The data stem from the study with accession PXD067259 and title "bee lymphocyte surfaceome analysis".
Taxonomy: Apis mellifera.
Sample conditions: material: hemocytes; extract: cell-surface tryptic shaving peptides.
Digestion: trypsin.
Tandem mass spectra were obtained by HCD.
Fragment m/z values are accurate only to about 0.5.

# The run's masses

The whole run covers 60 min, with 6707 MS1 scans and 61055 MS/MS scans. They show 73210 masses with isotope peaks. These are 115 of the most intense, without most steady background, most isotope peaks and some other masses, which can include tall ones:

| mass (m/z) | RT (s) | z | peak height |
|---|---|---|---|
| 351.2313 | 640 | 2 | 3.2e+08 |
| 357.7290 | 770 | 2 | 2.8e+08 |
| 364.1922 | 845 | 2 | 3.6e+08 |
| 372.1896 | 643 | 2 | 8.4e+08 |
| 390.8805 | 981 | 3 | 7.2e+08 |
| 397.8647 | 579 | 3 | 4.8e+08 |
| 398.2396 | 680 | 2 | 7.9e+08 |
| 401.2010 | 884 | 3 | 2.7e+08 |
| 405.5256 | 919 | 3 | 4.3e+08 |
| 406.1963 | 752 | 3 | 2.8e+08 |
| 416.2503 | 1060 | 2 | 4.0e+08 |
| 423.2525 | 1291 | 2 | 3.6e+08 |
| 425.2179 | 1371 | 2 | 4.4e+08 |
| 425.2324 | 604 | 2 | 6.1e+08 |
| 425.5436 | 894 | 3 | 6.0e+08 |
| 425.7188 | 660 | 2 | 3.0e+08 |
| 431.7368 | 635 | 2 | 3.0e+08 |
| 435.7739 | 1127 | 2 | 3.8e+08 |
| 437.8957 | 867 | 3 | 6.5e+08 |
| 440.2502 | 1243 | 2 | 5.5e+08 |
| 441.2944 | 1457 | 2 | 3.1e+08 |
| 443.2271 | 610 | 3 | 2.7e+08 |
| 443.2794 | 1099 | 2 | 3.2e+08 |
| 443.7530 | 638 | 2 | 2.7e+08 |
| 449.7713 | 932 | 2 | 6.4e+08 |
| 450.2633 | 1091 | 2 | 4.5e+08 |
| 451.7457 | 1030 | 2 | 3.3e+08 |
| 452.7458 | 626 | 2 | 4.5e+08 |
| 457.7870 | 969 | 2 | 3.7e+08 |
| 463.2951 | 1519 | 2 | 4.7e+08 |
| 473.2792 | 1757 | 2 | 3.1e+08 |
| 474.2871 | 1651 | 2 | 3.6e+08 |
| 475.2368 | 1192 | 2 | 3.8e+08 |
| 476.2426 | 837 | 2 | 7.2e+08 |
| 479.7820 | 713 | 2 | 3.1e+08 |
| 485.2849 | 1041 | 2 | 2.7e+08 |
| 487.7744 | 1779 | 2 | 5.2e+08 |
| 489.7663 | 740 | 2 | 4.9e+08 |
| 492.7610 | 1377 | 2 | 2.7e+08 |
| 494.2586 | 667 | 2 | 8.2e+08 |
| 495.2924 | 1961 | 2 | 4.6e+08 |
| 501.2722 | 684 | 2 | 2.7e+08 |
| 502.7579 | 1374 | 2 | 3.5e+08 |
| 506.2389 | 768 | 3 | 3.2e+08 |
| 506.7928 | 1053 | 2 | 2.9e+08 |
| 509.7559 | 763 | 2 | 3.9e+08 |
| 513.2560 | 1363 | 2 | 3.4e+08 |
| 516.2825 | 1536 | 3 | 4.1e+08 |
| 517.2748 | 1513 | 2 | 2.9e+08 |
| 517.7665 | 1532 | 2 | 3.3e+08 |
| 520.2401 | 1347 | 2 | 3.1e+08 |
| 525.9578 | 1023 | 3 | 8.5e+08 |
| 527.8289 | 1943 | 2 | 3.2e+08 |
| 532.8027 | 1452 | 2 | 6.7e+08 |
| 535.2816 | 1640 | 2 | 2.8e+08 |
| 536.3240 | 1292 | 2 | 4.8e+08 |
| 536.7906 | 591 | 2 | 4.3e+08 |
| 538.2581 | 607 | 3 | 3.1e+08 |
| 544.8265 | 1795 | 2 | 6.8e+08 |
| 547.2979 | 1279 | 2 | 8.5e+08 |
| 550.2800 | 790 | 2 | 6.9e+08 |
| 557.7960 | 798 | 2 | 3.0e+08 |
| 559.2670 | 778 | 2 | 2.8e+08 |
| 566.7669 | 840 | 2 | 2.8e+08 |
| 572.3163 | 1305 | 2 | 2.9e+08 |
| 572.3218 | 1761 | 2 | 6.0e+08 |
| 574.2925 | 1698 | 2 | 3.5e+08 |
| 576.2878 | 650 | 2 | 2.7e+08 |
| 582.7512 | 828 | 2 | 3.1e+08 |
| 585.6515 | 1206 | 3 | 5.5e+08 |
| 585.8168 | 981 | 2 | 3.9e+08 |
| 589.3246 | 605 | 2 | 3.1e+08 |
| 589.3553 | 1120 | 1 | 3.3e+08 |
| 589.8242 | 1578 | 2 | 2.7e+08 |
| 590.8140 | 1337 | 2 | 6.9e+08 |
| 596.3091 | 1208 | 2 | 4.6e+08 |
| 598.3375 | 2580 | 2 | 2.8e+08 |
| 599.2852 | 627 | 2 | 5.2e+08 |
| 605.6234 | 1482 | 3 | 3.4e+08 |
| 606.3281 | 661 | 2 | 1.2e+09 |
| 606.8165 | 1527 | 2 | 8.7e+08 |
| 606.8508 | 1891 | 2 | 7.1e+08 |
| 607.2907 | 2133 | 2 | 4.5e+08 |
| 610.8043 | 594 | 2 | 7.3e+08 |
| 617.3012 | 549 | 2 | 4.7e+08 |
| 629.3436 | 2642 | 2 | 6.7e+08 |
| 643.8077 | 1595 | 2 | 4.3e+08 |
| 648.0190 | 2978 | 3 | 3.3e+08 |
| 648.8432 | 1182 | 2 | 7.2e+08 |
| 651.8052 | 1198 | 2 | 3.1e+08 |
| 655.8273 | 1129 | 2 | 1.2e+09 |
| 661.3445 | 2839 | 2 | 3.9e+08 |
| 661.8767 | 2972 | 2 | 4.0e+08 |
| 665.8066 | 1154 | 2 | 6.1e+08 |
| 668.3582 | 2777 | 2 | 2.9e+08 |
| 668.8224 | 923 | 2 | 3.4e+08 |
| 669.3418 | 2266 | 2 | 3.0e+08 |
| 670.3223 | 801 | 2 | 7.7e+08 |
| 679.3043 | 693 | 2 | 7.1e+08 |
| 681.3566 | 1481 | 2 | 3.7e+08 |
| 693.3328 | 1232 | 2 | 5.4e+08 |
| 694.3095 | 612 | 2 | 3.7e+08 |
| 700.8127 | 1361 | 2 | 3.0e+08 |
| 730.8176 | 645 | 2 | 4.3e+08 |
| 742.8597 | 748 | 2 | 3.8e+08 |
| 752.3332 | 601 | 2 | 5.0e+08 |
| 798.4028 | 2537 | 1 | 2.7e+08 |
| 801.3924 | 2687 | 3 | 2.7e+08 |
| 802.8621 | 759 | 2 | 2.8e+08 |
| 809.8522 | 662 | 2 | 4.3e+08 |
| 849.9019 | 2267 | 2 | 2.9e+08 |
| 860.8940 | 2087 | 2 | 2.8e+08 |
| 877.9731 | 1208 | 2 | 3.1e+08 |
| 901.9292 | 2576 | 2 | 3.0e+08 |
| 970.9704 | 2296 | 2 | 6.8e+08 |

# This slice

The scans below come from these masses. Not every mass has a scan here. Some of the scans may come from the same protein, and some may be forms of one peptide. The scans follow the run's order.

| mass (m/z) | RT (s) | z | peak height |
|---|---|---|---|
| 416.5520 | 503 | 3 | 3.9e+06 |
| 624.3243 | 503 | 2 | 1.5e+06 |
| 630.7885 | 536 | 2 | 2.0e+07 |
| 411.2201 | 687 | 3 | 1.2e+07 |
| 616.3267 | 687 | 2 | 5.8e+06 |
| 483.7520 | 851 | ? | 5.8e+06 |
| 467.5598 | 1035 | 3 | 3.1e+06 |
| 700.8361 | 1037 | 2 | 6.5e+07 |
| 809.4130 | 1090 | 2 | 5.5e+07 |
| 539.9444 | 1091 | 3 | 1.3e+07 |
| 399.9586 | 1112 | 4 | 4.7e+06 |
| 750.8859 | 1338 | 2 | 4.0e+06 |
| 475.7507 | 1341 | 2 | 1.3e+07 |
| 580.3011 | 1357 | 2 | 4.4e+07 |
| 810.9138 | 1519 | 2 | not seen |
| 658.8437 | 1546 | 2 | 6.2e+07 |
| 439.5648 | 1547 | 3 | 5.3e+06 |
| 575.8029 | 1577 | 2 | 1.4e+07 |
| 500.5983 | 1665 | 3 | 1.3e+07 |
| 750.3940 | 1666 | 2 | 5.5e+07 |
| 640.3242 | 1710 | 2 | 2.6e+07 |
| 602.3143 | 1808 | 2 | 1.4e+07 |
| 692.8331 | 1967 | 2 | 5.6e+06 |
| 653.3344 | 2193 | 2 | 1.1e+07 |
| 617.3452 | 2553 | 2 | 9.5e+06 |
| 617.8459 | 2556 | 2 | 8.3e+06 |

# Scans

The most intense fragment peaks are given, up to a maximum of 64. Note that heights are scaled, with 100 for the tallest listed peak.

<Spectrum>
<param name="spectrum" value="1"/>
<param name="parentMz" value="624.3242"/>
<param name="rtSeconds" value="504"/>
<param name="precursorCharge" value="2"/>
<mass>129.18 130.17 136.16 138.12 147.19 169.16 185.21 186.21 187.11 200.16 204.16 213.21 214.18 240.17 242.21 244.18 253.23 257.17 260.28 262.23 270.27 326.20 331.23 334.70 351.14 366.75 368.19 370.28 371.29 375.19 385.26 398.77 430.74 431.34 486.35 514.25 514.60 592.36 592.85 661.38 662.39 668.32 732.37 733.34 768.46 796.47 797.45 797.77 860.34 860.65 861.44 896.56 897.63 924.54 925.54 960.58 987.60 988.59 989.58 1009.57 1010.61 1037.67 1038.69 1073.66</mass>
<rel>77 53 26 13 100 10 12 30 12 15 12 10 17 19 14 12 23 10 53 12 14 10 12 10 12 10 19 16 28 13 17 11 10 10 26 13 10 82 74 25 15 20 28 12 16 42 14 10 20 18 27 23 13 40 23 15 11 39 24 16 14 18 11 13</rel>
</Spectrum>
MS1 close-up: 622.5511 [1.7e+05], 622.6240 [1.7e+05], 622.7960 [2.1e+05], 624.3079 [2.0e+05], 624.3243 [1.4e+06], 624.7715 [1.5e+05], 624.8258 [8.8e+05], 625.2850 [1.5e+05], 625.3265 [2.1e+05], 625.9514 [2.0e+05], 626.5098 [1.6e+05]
Match: IRDEM[Oxidation]AQQLK (high, 99%)
Source protein: Lamin-C isoform X1 (LOC413222, A0A7M7IPV2)
Marked peaks:
147.19	y1
260.28	y2
270.27	b2
385.26	b3
514.25	b4
661.38	b5
732.37	b6
988.59	b8
129.18	y1-H2O
370.28	y3-H2O
371.29	y3-NH3
253.23	b2-NH3
486.35	a4
1073.66	a9
242.21	y2-H2O or a2
733.34	b6 M+1
989.58	b8 M+1

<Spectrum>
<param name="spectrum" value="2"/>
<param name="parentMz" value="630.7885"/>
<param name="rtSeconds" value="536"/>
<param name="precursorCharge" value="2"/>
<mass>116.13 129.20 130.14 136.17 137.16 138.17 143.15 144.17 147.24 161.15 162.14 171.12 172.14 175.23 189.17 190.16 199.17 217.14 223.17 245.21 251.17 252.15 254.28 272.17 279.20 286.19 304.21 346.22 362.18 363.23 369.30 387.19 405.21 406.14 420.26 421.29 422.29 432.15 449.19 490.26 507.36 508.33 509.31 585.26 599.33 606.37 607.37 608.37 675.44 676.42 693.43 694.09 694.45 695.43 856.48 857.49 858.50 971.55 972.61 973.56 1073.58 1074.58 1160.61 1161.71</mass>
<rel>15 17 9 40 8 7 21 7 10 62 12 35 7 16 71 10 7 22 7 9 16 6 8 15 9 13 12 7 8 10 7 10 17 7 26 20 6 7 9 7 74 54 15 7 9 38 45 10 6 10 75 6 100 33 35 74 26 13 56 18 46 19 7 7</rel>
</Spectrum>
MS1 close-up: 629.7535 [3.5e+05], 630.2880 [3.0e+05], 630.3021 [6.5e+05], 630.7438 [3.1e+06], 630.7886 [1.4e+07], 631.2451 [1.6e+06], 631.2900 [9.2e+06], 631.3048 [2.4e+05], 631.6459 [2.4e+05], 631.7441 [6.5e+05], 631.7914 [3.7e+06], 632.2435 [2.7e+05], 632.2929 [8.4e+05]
Match: TSTDYSVSGTSR (high, 99%)
Source protein: Lamin-C isoform X1 (LOC413222, A0A7M7IPV2)
Marked peaks:
175.23	y1
363.23	y3
420.26	y4
507.36	y5
606.37	y6
693.43	y7
856.48	y8
971.55	y9
189.17	b2
405.21	b4
245.21	y2-NH3
346.22	y3-NH3
490.26	y5-NH3
675.44	y7-H2O
676.42	y7-NH3
171.12	b2-H2O
272.17	b3-H2O
387.19	b4-H2O
161.15	a2
136.17	immonium Y

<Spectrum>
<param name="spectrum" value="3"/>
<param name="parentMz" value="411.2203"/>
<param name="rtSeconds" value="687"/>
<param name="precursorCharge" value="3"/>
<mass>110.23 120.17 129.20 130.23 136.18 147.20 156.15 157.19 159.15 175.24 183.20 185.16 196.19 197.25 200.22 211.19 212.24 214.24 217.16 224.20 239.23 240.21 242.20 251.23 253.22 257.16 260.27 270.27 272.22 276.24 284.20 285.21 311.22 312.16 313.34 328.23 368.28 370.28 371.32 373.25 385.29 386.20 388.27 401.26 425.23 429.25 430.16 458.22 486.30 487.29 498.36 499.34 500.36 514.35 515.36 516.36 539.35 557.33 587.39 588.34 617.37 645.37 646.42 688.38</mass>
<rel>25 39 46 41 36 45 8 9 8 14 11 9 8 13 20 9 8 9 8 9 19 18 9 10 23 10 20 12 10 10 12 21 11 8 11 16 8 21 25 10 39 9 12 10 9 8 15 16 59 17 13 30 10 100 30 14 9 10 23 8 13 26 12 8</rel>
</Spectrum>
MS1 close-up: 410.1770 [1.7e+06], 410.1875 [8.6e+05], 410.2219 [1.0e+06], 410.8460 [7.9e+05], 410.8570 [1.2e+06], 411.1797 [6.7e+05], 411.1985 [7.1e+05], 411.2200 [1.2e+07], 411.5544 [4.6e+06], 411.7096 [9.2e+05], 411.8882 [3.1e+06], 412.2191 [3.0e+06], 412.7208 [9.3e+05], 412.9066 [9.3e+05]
Relative to scan 1, the neutral mass is about 15.99 Da lighter. Recurring here: that scan's b2, b3, b4, y1 and y2. Moved by the same mass: that scan's b5 to 645.37.
Match: IRDEMAQQLK (high, 99%)
Source protein: Lamin-C isoform X1 (LOC413222, A0A7M7IPV2)
Marked peaks:
147.20	y1
260.27	y2
388.27	y3
516.36	y4
587.39	y5
270.27	b2
385.29	b3
514.35	b4
645.37	b5
129.20	y1-H2O
370.28	y3-H2O
371.32	y3-NH3
498.36	y4-H2O
499.34	y4-NH3
253.22	b2-NH3
368.28	b3-NH3
688.38	a6
486.30	a4 or b8 2+
386.20	b3 M+1
500.36	y4-NH3 M+1
515.36	b4 M+1
588.34	y5 M+1
646.42	b5 M+1

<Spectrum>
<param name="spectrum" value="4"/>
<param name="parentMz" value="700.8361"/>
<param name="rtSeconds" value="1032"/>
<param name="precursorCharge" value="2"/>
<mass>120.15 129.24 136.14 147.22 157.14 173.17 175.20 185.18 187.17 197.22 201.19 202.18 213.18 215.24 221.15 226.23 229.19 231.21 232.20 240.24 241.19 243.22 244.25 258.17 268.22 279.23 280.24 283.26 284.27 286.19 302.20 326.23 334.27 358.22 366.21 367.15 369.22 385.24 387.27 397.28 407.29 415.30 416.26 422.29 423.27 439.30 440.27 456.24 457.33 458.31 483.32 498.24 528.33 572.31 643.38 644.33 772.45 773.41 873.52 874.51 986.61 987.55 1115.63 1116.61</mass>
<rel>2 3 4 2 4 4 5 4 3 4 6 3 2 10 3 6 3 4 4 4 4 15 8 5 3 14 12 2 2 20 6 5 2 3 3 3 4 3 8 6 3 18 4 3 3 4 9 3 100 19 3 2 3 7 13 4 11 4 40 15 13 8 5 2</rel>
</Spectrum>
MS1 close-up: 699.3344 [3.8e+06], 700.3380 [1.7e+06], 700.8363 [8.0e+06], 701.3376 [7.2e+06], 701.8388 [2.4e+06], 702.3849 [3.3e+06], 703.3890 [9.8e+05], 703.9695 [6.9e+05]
Match: GDIEITEADPQGR (high, 99%)
Source protein: Lamin-C isoform X1 (LOC413222, A0A7M7IPV2)
Marked peaks:
175.20	y1
232.20	y2
457.33	y4
572.31	y5
643.38	y6
772.45	y7
873.52	y8
986.61	y9
1115.63	y10
173.17	b2
286.19	b3
415.30	b4
528.33	b5
157.14	y1-H2O
215.24	y2-NH3
439.30	y4-H2O
440.27	y4-NH3
268.22	b3-H2O
397.28	b4-H2O
258.17	a3
387.27	a4
416.26	b4 M+1
458.31	y4 M+1
644.33	y6 M+1
773.41	y7 M+1
874.51	y8 M+1
987.55	y9 M+1
1116.61	y10 M+1

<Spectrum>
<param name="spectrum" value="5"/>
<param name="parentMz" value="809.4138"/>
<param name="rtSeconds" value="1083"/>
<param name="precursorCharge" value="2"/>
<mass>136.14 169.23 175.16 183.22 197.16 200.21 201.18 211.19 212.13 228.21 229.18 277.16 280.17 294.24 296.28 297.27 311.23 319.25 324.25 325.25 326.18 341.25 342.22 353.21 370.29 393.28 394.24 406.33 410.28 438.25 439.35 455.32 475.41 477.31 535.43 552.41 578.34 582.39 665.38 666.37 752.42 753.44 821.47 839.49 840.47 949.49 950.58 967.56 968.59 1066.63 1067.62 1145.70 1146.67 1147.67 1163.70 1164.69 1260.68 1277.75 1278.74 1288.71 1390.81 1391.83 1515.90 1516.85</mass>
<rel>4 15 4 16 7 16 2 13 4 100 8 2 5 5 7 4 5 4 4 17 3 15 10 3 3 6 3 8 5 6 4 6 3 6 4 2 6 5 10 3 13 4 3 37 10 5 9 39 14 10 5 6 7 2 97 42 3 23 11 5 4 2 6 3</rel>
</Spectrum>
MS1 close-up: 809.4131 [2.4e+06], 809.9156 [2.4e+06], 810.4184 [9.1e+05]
Match: LNINPVQSSSTASSGR (high, 99%)
Source protein: Lamin-C isoform X1 (LOC413222, A0A7M7IPV2)
Marked peaks:
175.16	y1
319.25	y3
406.33	y4
477.31	y5
578.34	y6
665.38	y7
752.42	y8
839.49	y9
967.56	y10
1066.63	y11
1163.70	y12
582.39	y12 2+
1277.75	y13
1390.81	y14
228.21	b2
341.25	b3
455.32	b4
552.41	b5
821.47	y9-H2O
949.49	y10-H2O
950.58	y10-NH3
1145.70	y12-H2O
1146.67	y12-NH3
1260.68	y13-NH3
211.19	b2-NH3
324.25	b3-NH3
438.25	b4-NH3
535.43	b5-NH3
200.21	a2
666.37	y7 M+1
753.44	y8 M+1
840.47	y9 M+1
968.59	y10 M+1
1067.62	y11 M+1
1147.67	y12-NH3 M+1
1164.69	y12 M+1
1278.74	y13 M+1
1391.83	y14 M+1

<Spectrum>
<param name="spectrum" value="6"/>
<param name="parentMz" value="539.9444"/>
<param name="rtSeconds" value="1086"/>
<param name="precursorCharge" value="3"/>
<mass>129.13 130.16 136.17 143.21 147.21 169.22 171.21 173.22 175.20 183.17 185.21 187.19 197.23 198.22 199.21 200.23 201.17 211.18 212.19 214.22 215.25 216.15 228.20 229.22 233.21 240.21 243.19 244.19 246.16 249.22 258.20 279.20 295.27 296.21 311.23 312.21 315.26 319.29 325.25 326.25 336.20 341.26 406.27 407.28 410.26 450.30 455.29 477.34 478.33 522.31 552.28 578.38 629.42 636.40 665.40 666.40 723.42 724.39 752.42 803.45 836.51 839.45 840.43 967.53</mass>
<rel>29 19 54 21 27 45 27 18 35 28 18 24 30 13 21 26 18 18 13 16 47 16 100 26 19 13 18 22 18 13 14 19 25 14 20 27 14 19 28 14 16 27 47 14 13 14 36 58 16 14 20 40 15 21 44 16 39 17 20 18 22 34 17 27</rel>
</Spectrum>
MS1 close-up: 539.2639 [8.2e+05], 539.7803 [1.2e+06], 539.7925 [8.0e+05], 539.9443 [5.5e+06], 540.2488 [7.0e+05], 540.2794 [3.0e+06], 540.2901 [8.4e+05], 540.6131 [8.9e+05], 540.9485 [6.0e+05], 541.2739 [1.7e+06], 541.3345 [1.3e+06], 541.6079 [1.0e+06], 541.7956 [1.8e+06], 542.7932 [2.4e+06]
Same neutral mass as scan 5, at another charge and at about the same time. The peaks in common include that scan's y3, y4, y5, y6, y7, y8, y9 and y10.
Match: LNINPVQSSSTASSGR (high, 99%)
Source protein: Lamin-C isoform X1 (LOC413222, A0A7M7IPV2)
Marked peaks:
175.20	y1
319.29	y3
406.27	y4
477.34	y5
578.38	y6
665.40	y7
752.42	y8
839.45	y9
967.53	y10
228.20	b2
341.26	b3
455.29	b4
214.22	y2-H2O
211.18	b2-NH3
200.23	a2
407.28	y4 M+1
478.33	y5 M+1
666.40	y7 M+1
840.43	y9 M+1

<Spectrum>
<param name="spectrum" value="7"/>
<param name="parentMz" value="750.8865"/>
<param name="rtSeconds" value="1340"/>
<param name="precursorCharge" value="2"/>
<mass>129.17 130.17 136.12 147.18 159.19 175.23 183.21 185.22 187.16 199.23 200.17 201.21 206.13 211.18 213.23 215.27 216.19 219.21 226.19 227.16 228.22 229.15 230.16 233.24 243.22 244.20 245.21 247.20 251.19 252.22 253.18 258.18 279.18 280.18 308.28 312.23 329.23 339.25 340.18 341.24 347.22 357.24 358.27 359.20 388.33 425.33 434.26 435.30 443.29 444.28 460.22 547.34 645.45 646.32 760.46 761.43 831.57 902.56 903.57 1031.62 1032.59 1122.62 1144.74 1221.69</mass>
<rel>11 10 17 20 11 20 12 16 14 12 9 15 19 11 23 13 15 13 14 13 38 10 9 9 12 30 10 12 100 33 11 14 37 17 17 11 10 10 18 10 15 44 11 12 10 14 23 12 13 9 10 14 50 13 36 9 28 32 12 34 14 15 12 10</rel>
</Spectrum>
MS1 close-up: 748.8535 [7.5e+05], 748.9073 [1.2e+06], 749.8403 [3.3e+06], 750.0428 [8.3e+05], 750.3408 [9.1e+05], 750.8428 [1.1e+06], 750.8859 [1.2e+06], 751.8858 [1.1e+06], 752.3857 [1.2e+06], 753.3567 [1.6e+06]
Match: INELEAAN[Deamidated]NALTAR (medium, 80%) or INELEAANN[Deamidated]ALTAR (very low, 15%)
Too few site-determining ions to place the modification firmly.
Source protein: Lamin-C isoform X1 (LOC413222, A0A7M7IPV2)
Marked peaks, taking the likeliest candidate:
175.23	y1
347.22	y3
460.22	y4
645.45	y6
760.46	y7
831.57	y8
902.56	y9
1031.62	y10
1144.74	y11
228.22	b2
357.24	b3
443.29	y4-NH3
211.18	b2-NH3
339.25	b3-H2O
340.18	b3-NH3
329.23	a3 or y3-H2O
358.27	b3 M+1
646.32	y6 M+1
761.43	y7 M+1
903.57	y9 M+1
1032.59	y10 M+1

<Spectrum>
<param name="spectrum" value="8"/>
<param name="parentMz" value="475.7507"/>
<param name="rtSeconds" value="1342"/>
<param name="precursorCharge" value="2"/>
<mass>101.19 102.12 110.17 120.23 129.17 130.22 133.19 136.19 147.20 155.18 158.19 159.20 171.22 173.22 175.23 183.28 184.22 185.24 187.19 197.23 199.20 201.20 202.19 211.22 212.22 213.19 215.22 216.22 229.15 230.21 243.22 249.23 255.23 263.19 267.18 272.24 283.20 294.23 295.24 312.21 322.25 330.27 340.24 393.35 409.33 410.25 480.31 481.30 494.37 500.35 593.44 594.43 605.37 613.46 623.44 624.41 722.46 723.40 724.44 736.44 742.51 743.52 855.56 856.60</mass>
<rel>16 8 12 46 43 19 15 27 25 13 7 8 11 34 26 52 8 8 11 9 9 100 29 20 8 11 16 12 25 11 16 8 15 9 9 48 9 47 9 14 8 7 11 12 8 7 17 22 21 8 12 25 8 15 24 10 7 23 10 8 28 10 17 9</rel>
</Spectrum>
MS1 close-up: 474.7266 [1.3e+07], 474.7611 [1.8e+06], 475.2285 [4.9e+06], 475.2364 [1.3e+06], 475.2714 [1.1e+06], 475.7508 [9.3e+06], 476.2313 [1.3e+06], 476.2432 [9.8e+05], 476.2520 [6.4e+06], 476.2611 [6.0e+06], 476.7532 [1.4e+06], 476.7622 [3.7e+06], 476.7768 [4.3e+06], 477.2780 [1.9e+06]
Match: DLEIAAYR (high, 99%)
Source protein: Lamin-C isoform X1 (LOC413222, A0A7M7IPV2)
Marked peaks:
175.23	y1
409.33	y3
480.31	y4
593.44	y5
722.46	y6
229.15	b2
613.46	b6
158.19	y1-NH3
211.22	b2-H2O
340.24	b3-H2O
201.20	a2
330.27	a3
136.19	immonium Y

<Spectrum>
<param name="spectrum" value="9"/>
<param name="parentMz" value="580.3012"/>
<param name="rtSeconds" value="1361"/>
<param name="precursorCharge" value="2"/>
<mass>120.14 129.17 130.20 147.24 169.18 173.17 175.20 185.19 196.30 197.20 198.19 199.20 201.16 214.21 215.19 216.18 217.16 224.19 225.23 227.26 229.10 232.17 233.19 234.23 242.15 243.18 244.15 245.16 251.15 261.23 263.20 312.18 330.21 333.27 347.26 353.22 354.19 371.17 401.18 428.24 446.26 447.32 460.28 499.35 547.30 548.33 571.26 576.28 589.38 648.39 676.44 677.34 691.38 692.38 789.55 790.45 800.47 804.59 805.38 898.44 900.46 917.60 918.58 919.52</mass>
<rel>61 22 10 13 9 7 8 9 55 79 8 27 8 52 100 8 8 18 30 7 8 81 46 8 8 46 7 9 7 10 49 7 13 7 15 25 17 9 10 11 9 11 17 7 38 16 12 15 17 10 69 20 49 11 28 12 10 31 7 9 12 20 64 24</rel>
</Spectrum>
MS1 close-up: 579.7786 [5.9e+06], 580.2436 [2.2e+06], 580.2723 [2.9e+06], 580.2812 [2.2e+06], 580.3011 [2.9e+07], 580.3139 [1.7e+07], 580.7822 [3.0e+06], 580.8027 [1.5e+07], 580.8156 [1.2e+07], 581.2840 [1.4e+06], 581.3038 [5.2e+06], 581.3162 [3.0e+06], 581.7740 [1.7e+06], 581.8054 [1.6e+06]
Match: QIEISEIDGR (high, 99%)
Source protein: Lamin-C isoform X1 (LOC413222, A0A7M7IPV2)
Marked peaks:
175.20	y1
232.17	y2
347.26	y3
460.28	y4
589.38	y5
676.44	y6
789.55	y7
918.58	y8
242.15	b2
371.17	b3
215.19	y2-NH3
330.21	y3-NH3
224.19	b2-H2O
225.23	b2-NH3
353.22	b3-H2O
214.21	a2
677.34	y6 M+1
790.45	y7 M+1
919.52	y8 M+1

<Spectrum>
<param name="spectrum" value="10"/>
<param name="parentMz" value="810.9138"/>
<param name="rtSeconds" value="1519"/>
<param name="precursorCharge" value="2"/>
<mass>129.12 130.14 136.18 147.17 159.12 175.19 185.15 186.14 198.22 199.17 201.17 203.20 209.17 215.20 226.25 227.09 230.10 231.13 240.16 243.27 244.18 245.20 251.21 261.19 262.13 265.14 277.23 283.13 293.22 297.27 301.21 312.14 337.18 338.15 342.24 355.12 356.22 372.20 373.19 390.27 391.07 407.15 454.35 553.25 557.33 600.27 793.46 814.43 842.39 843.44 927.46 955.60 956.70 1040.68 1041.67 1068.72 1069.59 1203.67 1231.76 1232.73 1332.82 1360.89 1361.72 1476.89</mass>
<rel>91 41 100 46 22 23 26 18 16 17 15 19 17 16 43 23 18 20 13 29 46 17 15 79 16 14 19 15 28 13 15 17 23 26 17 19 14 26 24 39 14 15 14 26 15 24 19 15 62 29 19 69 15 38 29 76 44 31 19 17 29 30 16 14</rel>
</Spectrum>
Match: ANREEIELLYENK (high, 99%)
Source protein: Lamin-C isoform X1 (LOC413222, A0A7M7IPV2)
Marked peaks:
147.17	y1
261.19	y2
390.27	y3
553.25	y4
342.24	b3
600.27	b5
842.39	b7
955.60	b8
1068.72	b9
1231.76	b10
1360.89	b11
129.12	y1-H2O
243.27	y2-H2O
244.18	y2-NH3
372.20	y3-H2O
454.35	b4-NH3
136.18	immonium Y
391.07	y3 M+1
843.44	b7 M+1
956.70	b8 M+1
1069.59	b9 M+1
1232.73	b10 M+1
1361.72	b11 M+1

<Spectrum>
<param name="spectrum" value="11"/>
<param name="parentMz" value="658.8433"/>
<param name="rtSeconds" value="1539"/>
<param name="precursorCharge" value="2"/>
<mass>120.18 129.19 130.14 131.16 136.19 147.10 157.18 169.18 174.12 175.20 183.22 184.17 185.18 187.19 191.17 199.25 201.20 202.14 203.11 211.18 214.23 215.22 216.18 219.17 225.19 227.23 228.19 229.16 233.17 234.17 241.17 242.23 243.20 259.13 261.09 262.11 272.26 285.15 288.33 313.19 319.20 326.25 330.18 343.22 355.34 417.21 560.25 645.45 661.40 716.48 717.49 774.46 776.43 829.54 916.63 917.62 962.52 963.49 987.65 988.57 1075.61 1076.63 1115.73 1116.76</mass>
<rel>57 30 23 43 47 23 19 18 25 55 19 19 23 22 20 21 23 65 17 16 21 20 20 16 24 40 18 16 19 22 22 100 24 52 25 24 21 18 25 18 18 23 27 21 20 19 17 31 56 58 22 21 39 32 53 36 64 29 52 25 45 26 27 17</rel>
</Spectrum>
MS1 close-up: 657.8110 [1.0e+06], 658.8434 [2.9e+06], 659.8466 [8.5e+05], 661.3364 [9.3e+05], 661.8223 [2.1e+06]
Match: NSGAASLAVEELR (high, 99%)
Source protein: Lamin-C isoform X1 (LOC413222, A0A7M7IPV2)
Marked peaks:
175.20	y1
288.33	y2
417.21	y3
645.45	y5
716.48	y6
829.54	y7
916.63	y8
987.65	y9
1115.73	y11
202.14	b2
259.13	b3
330.18	b4
157.18	y1-H2O
185.18	b2-NH3
241.17	b3-H2O
242.23	b3-NH3
313.19	b4-NH3
174.12	a2
717.49	y6 M+1
917.62	y8 M+1
988.57	y9 M+1
1116.76	y11 M+1

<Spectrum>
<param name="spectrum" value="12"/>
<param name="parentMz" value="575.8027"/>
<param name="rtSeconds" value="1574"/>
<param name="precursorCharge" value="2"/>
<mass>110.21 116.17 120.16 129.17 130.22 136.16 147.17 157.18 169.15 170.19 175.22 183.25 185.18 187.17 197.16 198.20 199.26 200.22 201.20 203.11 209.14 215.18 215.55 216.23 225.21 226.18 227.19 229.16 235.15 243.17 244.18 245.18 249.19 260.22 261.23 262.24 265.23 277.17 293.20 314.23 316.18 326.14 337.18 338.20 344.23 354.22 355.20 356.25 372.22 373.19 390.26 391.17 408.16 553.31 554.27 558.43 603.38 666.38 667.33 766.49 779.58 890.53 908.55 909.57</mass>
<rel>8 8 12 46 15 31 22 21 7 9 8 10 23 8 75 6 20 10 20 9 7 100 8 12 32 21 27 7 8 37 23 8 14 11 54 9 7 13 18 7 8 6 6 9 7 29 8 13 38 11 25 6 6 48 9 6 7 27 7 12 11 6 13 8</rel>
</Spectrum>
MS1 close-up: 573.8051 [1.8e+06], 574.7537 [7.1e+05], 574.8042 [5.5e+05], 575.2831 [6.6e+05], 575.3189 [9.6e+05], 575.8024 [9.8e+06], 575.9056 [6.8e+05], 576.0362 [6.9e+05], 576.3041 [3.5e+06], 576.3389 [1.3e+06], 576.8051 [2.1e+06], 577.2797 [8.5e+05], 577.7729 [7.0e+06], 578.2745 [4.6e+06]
Against scan 10, the neutral mass is about 470.22 Da lighter. Shared peaks include scan 10's y1, y2, y3 and y4. Shifted by that mass: that scan's b7 to 372.22 (b3 here).
Match: EIELLYENK (high, 99%)
Source protein: Lamin-C isoform X1 (LOC413222, A0A7M7IPV2)
Marked peaks:
147.17	y1
261.23	y2
390.26	y3
553.31	y4
277.17	y4 2+
666.38	y5
779.58	y6
908.55	y7
243.17	b2
372.22	b3
129.17	y1-H2O
225.21	b2-H2O
354.22	b3-H2O
215.18	a2
344.23	a3
136.16	immonium Y
355.20	b3-H2O M+1
391.17	y3 M+1
554.27	y4 M+1
667.33	y5 M+1
909.57	y7 M+1

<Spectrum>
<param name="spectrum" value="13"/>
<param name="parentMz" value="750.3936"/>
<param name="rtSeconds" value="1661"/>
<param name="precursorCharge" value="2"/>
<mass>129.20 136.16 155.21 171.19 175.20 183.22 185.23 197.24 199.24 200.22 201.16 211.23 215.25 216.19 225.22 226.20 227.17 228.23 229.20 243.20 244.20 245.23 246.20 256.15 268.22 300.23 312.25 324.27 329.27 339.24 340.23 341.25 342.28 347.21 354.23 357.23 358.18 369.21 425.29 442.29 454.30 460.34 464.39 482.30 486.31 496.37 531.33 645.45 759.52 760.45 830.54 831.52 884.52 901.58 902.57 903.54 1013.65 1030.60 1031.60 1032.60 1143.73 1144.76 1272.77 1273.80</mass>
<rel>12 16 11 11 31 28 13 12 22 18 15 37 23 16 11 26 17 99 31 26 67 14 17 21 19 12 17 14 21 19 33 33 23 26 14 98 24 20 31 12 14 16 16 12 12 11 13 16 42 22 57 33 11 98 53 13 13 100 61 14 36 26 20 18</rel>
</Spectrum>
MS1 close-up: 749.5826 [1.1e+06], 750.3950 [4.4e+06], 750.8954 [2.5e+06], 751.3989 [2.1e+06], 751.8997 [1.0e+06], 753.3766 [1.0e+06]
Match: INELEAANNALTAR (high, 99%)
Source protein: Lamin-C isoform X1 (LOC413222, A0A7M7IPV2)
Marked peaks:
175.20	y1
246.20	y2
347.21	y3
460.34	y4
531.33	y5
645.45	y6
759.52	y7
830.54	y8
901.58	y9
1030.60	y10
1143.73	y11
1272.77	y12
228.23	b2
357.23	b3
884.52	y9-NH3
211.23	b2-NH3
339.24	b3-H2O
340.23	b3-NH3
329.27	a3 or y3-H2O
358.18	b3 M+1
760.45	y7 M+1
831.52	y8 M+1
902.57	y9 M+1
1031.60	y10 M+1
1144.76	y11 M+1
1273.80	y12 M+1

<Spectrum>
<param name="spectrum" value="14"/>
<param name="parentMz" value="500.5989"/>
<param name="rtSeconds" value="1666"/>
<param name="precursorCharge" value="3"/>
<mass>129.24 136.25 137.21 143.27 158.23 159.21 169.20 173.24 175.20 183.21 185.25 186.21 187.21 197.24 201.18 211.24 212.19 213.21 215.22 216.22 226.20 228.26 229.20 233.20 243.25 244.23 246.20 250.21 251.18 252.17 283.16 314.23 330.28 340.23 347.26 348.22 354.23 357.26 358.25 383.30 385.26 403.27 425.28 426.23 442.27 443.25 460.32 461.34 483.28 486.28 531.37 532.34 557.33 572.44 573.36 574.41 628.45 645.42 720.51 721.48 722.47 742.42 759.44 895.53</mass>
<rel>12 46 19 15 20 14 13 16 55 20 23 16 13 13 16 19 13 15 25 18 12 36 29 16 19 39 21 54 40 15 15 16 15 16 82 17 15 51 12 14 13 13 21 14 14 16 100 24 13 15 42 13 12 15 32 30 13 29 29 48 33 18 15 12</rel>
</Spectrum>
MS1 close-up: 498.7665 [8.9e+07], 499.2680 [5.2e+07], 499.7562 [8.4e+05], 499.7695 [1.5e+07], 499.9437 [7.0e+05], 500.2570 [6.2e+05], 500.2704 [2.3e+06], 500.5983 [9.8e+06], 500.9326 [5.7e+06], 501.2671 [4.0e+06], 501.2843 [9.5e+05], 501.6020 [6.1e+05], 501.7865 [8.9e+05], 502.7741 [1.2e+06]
The same neutral mass as scan 13, in a different charge state and at about the same time. Recurring here: that scan's b3, y1, y2, y3, y4, y5, y6 and y7.
Match: INELEAANNALTAR (high, 99%)
Source protein: Lamin-C isoform X1 (LOC413222, A0A7M7IPV2)
Marked peaks:
175.20	y1
246.20	y2
347.26	y3
460.32	y4
531.37	y5
645.42	y6
759.44	y7
572.44	y11 2+
228.26	b2
357.26	b3
340.23	b3-NH3
358.25	b3 M+1
461.34	y4 M+1
532.34	y5 M+1

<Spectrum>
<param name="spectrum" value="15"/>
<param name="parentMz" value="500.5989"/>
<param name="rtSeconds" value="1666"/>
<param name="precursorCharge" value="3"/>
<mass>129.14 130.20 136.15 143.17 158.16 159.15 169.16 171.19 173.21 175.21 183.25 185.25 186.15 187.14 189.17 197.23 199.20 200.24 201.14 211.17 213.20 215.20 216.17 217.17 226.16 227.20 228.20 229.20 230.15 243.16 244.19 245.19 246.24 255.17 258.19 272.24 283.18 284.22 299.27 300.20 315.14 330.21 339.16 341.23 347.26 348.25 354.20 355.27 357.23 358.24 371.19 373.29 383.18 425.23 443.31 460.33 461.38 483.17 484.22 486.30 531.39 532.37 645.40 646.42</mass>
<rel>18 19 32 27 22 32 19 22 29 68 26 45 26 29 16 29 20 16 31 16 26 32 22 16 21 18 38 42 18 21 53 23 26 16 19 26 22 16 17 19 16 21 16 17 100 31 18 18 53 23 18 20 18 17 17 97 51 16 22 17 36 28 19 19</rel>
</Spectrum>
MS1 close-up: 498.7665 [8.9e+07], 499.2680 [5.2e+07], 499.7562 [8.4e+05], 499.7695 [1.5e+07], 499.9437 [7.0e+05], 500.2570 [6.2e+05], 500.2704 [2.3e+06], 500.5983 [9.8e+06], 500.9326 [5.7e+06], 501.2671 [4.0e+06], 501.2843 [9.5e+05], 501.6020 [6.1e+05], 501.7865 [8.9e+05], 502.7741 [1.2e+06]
Same precursor as scan 14 and at about the same time. Shared peaks include that scan's b2, b3, y1, y2, y3, y4, y5 and y6.
Match: INELEAANNALTAR (high, 99%)
Source protein: Lamin-C isoform X1 (LOC413222, A0A7M7IPV2)
Marked peaks:
175.21	y1
246.24	y2
347.26	y3
460.33	y4
531.39	y5
645.40	y6
228.20	b2
357.23	b3
158.16	y1-NH3
330.21	y3-NH3
211.17	b2-NH3

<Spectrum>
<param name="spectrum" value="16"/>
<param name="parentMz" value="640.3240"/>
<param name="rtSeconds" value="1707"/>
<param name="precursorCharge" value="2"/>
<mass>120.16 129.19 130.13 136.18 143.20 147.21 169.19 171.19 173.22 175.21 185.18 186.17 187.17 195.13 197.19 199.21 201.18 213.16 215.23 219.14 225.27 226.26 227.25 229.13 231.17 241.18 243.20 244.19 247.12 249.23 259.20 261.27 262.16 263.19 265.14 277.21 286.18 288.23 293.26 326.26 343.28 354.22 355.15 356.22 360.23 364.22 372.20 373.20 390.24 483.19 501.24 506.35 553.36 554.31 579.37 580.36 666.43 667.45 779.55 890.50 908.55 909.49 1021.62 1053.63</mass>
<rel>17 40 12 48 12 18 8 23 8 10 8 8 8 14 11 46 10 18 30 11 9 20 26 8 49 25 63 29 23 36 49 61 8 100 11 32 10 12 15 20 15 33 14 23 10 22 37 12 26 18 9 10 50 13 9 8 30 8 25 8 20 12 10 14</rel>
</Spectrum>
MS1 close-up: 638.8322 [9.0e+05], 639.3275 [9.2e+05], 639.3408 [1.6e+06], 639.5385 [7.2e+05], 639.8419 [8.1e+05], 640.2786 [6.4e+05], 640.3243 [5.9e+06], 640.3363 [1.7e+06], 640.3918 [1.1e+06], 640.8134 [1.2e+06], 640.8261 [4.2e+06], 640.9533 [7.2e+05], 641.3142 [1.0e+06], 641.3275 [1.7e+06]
Against scan 12, this peptide measures about 129.04 Da heavier. Shared peaks include that scan's y1, y2, y3, y4, y5, y6 and y7. Moved by the same mass: scan 12's b2 to 372.20 (b3 here), b3 to 501.24 (b4 here).
Match: EEIELLYENK (high, 99%)
Source protein: Lamin-C isoform X1 (LOC413222, A0A7M7IPV2)
Marked peaks:
147.21	y1
261.27	y2
390.24	y3
553.36	y4
666.43	y5
779.55	y6
908.55	y7
1021.62	y8
259.20	b2
372.20	b3
501.24	b4
890.50	b7
129.19	y1-H2O
243.20	y2-H2O
241.18	b2-H2O
354.22	b3-H2O
231.17	a2
136.18	immonium Y
373.20	b3 M+1
554.31	y4 M+1
667.45	y5 M+1
909.49	y7 M+1

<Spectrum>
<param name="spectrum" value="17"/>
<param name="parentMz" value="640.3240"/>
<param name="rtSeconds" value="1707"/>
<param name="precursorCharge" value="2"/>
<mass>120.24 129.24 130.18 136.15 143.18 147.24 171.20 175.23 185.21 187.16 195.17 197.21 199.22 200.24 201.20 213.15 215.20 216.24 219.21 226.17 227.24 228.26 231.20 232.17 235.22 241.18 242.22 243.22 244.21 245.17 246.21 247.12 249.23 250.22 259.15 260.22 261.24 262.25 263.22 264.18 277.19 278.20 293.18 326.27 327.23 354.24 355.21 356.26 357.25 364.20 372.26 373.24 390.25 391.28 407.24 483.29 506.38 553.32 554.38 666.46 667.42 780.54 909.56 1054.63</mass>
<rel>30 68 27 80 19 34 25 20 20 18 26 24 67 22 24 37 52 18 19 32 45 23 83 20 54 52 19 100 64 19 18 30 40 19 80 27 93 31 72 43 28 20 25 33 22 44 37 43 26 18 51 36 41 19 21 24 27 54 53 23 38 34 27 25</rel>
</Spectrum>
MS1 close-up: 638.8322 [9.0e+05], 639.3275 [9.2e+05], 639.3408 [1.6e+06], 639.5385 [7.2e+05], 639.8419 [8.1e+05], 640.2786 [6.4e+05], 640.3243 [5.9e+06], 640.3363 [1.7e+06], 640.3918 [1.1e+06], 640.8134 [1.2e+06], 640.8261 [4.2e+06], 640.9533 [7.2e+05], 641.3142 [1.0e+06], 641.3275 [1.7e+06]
The same precursor as scan 16 and at about the same time. Shared peaks include that scan's b2, b3, y1, y2, y3, y4 and y5.
Match: EEIELLYENK (high, 99%)
Source protein: Lamin-C isoform X1 (LOC413222, A0A7M7IPV2)
Marked peaks:
147.24	y1
261.24	y2
390.25	y3
553.32	y4
666.46	y5
259.15	b2
372.26	b3
129.24	y1-H2O
243.22	y2-H2O
241.18	b2-H2O
354.24	b3-H2O
483.29	b4-H2O
231.20	a2
136.15	immonium Y

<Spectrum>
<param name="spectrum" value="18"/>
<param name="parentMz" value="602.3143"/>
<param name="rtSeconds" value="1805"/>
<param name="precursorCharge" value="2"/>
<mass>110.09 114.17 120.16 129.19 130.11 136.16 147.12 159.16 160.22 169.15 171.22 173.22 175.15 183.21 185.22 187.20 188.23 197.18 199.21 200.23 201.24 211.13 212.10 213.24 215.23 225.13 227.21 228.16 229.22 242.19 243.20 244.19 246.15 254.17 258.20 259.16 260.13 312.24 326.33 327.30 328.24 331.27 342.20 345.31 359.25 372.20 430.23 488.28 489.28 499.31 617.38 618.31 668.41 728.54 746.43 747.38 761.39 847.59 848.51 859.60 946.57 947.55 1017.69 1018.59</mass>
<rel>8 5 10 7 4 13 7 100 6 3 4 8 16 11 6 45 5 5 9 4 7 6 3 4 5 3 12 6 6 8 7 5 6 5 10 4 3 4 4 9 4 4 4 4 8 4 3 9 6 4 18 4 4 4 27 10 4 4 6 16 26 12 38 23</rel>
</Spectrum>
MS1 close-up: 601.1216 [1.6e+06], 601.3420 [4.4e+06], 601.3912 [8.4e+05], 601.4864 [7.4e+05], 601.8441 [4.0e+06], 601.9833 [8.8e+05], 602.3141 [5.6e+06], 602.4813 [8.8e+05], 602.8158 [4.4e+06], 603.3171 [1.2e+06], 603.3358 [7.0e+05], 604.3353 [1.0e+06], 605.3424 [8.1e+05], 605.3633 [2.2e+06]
Match: SVASLEEELAR (high, 99%)
Source protein: Lamin-C isoform X1 (LOC413222, A0A7M7IPV2)
Marked peaks:
175.15	y1
246.15	y2
359.25	y3
488.28	y4
617.38	y5
746.43	y6
859.60	y7
946.57	y8
1017.69	y9
187.20	b2
258.20	b3
345.31	b4
229.22	y2-NH3
342.20	y3-NH3
169.15	b2-H2O
327.30	b4-H2O
159.16	a2
618.31	y5 M+1
747.38	y6 M+1
947.55	y8 M+1
1018.59	y9 M+1

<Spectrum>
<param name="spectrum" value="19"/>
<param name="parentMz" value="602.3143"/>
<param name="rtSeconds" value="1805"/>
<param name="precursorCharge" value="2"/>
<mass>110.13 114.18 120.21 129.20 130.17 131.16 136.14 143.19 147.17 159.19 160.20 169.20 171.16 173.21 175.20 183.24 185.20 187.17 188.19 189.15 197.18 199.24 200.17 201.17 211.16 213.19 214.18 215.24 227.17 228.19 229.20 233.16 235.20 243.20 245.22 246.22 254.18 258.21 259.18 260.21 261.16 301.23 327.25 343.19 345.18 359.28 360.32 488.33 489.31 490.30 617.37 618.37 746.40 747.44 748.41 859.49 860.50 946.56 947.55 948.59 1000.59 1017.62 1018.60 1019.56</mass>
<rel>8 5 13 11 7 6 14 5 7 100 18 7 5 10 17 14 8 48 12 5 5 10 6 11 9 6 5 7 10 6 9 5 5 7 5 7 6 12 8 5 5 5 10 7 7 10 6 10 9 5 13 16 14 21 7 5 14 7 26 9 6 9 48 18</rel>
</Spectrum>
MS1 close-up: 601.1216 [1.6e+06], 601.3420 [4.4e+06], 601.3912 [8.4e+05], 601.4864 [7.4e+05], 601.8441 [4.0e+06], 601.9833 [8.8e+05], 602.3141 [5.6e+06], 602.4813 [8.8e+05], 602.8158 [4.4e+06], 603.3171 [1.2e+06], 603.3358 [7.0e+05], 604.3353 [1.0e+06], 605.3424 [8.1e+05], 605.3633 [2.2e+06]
Same precursor as scan 18 and at about the same time. Shared peaks include scan 18's y2, y3, y4, y5, y6, y7, y8 and y9.
Match: SVASLEEELAR (high, 99%)
Source protein: Lamin-C isoform X1 (LOC413222, A0A7M7IPV2)
Marked peaks:
175.20	y1
246.22	y2
359.28	y3
488.33	y4
617.37	y5
746.40	y6
859.49	y7
946.56	y8
1017.62	y9
187.17	b2
258.21	b3
345.18	b4
229.20	y2-NH3
1000.59	y9-NH3
169.20	b2-H2O
327.25	b4-H2O
159.19	a2

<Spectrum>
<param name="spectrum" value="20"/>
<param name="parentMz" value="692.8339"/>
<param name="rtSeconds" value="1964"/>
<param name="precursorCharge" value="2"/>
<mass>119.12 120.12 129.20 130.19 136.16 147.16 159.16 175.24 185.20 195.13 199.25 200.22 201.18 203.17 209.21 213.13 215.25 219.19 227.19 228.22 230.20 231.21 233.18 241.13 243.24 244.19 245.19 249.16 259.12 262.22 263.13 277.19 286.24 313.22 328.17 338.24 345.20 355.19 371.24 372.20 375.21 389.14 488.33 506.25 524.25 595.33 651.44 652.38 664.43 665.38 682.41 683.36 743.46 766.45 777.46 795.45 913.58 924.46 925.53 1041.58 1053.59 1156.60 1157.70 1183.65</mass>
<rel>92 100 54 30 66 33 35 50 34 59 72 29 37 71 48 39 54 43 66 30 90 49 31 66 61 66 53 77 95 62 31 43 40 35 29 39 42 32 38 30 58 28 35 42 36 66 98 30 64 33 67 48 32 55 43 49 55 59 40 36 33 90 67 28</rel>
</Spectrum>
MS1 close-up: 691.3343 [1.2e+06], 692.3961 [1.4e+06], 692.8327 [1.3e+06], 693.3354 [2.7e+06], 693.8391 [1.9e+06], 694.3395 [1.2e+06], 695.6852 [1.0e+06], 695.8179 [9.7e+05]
Match: HAESVASLEEELA (high, 99%)
Source protein: Lamin-C isoform X1 (LOC413222, A0A7M7IPV2)
Marked peaks:
203.17	y2
209.21	b2
338.24	b3
524.25	b5
595.33	b6
682.41	b7
795.45	b8
924.46	b9
1053.59	b10
185.20	y2-H2O
506.25	b5-H2O
389.14	b8-H2O 2+
925.53	b9 M+1

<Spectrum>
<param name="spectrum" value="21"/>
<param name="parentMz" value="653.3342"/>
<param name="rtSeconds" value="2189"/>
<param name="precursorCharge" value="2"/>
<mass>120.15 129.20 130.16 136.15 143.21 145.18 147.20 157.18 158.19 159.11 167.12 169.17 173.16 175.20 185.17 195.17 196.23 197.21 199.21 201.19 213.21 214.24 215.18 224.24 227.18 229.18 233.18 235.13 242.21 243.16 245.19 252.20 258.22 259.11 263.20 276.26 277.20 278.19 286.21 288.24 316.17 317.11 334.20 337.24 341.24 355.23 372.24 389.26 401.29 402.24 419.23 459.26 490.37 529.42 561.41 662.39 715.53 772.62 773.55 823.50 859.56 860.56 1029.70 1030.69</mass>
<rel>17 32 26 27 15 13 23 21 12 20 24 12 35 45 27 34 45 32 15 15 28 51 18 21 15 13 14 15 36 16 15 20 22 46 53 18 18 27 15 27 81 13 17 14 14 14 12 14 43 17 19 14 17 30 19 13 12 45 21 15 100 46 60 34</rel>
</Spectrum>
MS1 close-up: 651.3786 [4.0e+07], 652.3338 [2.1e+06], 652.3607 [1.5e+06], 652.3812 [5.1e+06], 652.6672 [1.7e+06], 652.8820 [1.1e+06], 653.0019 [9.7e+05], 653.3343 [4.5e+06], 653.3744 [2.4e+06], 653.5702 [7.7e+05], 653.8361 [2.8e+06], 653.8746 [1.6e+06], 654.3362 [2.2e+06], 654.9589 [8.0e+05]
Match: EM[Oxidation]GLSGWQIIR (high, 99%)
Source protein: Lamin-C isoform X1 (LOC413222, A0A7M7IPV2)
Marked peaks:
175.20	y1
288.24	y2
401.29	y3
529.42	y4
715.53	y5
772.62	y6
859.56	y7
1029.70	y9
277.20	b2
334.20	b3
157.18	y1-H2O
259.11	b2-H2O
316.17	b3-H2O
419.23	a4
159.11	immonium W
773.55	y6 M+1
860.56	y7 M+1
1030.69	y9 M+1

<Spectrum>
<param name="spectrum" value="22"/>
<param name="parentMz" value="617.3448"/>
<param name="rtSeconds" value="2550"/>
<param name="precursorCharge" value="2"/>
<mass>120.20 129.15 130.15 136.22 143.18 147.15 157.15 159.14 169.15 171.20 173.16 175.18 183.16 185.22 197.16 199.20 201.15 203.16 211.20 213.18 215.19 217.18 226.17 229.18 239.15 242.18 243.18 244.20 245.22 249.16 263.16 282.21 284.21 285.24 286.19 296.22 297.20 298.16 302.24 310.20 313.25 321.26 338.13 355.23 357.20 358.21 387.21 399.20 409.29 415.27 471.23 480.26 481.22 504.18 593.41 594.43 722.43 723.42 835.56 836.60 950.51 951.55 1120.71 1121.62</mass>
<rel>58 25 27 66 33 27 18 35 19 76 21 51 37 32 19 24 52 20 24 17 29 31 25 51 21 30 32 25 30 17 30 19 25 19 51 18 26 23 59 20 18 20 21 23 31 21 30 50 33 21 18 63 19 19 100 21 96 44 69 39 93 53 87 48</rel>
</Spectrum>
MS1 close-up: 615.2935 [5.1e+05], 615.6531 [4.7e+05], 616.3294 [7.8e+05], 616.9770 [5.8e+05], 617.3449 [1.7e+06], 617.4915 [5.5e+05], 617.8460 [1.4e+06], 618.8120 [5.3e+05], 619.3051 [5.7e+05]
Relative to scan 8, this peptide measures about 283.19 Da heavier. The peaks in common include scan 8's y1, y3, y4, y5 and y6.
Match: IGLDLEIAAYR (high, 99%)
Source protein: Lamin-C isoform X1 (LOC413222, A0A7M7IPV2)
Marked peaks:
175.18	y1
338.13	y2
409.29	y3
480.26	y4
593.41	y5
297.20	y5 2+
722.43	y6
835.56	y7
950.51	y8
1120.71	y10
171.20	b2
284.21	b3
399.20	b4
157.15	y1-H2O
321.26	y2-NH3
143.18	a2
136.22	immonium Y
481.22	y4 M+1
594.43	y5 M+1
723.42	y6 M+1
836.60	y7 M+1
951.55	y8 M+1
1121.62	y10 M+1

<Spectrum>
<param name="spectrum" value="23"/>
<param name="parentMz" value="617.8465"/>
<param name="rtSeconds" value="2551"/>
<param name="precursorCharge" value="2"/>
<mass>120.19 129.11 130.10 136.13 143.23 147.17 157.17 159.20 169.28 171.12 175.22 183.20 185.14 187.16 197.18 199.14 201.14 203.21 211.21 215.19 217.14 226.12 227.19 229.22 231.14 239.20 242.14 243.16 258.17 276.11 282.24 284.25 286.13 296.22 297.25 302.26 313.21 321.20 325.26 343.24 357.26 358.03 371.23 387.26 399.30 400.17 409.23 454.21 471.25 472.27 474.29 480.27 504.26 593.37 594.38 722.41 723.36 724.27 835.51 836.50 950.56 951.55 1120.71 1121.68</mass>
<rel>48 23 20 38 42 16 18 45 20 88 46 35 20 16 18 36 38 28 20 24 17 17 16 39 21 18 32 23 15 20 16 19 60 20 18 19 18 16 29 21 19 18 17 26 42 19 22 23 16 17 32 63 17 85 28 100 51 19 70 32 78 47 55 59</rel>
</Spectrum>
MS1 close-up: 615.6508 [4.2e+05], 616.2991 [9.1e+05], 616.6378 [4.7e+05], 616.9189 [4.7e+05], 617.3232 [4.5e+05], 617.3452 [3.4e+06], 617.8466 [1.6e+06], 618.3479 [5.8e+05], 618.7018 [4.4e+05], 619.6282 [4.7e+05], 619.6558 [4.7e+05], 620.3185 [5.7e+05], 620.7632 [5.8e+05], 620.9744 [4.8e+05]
Match: IGLDLEIAAYR as its M+1 isotope (high, 99%)
Source protein: Lamin-C isoform X1 (LOC413222, A0A7M7IPV2)
Marked peaks:
175.22	y1
409.23	y3
480.27	y4
593.37	y5
722.41	y6
835.51	y7
950.56	y8
1120.71	y10
171.12	b2
284.25	b3
399.30	b4
157.17	y1-H2O
321.20	y2-NH3
143.23	a2
371.23	a4
136.13	immonium Y
594.38	y5 M+1
723.36	y6 M+1
836.50	y7 M+1
951.55	y8 M+1

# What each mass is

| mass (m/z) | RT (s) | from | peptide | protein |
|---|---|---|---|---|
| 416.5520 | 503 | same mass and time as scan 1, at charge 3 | IRDEM[Oxidation]AQQLK | Lamin-C isoform X1 (A0A7M7IPV2) |
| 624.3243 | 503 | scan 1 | IRDEM[Oxidation]AQQLK | Lamin-C isoform X1 (A0A7M7IPV2) |
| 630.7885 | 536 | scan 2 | TSTDYSVSGTSR | Lamin-C isoform X1 (A0A7M7IPV2) |
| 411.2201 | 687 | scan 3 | IRDEMAQQLK | Lamin-C isoform X1 (A0A7M7IPV2) |
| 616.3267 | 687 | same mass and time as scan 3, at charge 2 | IRDEMAQQLK | Lamin-C isoform X1 (A0A7M7IPV2) |
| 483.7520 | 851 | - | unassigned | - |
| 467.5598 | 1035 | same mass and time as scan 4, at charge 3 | GDIEITEADPQGR | Lamin-C isoform X1 (A0A7M7IPV2) |
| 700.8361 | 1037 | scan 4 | GDIEITEADPQGR | Lamin-C isoform X1 (A0A7M7IPV2) |
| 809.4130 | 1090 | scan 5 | LNINPVQSSSTASSGR | Lamin-C isoform X1 (A0A7M7IPV2) |
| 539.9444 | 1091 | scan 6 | LNINPVQSSSTASSGR | Lamin-C isoform X1 (A0A7M7IPV2) |
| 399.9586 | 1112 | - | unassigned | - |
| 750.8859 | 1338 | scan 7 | INELEAAN[Deamidated]NALTAR (site uncertain) | Lamin-C isoform X1 (A0A7M7IPV2) |
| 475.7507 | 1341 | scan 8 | DLEIAAYR | Lamin-C isoform X1 (A0A7M7IPV2) |
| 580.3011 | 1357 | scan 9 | QIEISEIDGR | Lamin-C isoform X1 (A0A7M7IPV2) |
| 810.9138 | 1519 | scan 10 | ANREEIELLYENK | Lamin-C isoform X1 (A0A7M7IPV2) |
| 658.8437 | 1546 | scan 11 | NSGAASLAVEELR | Lamin-C isoform X1 (A0A7M7IPV2) |
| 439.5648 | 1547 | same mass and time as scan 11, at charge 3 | NSGAASLAVEELR | Lamin-C isoform X1 (A0A7M7IPV2) |
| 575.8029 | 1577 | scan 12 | EIELLYENK | Lamin-C isoform X1 (A0A7M7IPV2) |
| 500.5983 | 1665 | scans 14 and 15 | INELEAANNALTAR | Lamin-C isoform X1 (A0A7M7IPV2) |
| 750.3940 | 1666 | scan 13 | INELEAANNALTAR | Lamin-C isoform X1 (A0A7M7IPV2) |
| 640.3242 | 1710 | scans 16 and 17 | EEIELLYENK | Lamin-C isoform X1 (A0A7M7IPV2) |
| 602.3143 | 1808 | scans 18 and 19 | SVASLEEELAR | Lamin-C isoform X1 (A0A7M7IPV2) |
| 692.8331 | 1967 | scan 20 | HAESVASLEEELA | Lamin-C isoform X1 (A0A7M7IPV2) |
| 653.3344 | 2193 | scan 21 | EM[Oxidation]GLSGWQIIR | Lamin-C isoform X1 (A0A7M7IPV2) |
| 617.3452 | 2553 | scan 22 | IGLDLEIAAYR | Lamin-C isoform X1 (A0A7M7IPV2) |
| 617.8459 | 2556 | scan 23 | IGLDLEIAAYR as its M+1 isotope | Lamin-C isoform X1 (A0A7M7IPV2) |

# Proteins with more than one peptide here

- Scans 1, 2, 3, 4, 5, 6, 7, 8, 9, 10, 11, 12, 13, 14, 15, 16, 17, 18, 19, 20, 21, 22 and 23: 15 peptides of Lamin-C isoform X1 (LOC413222, A0A7M7IPV2). These scans cover residues 237-246, 272-284, 295-307, 320-333, 348-371, 381-391, 401-416, 442-466 and 477-487 of its 633 residues.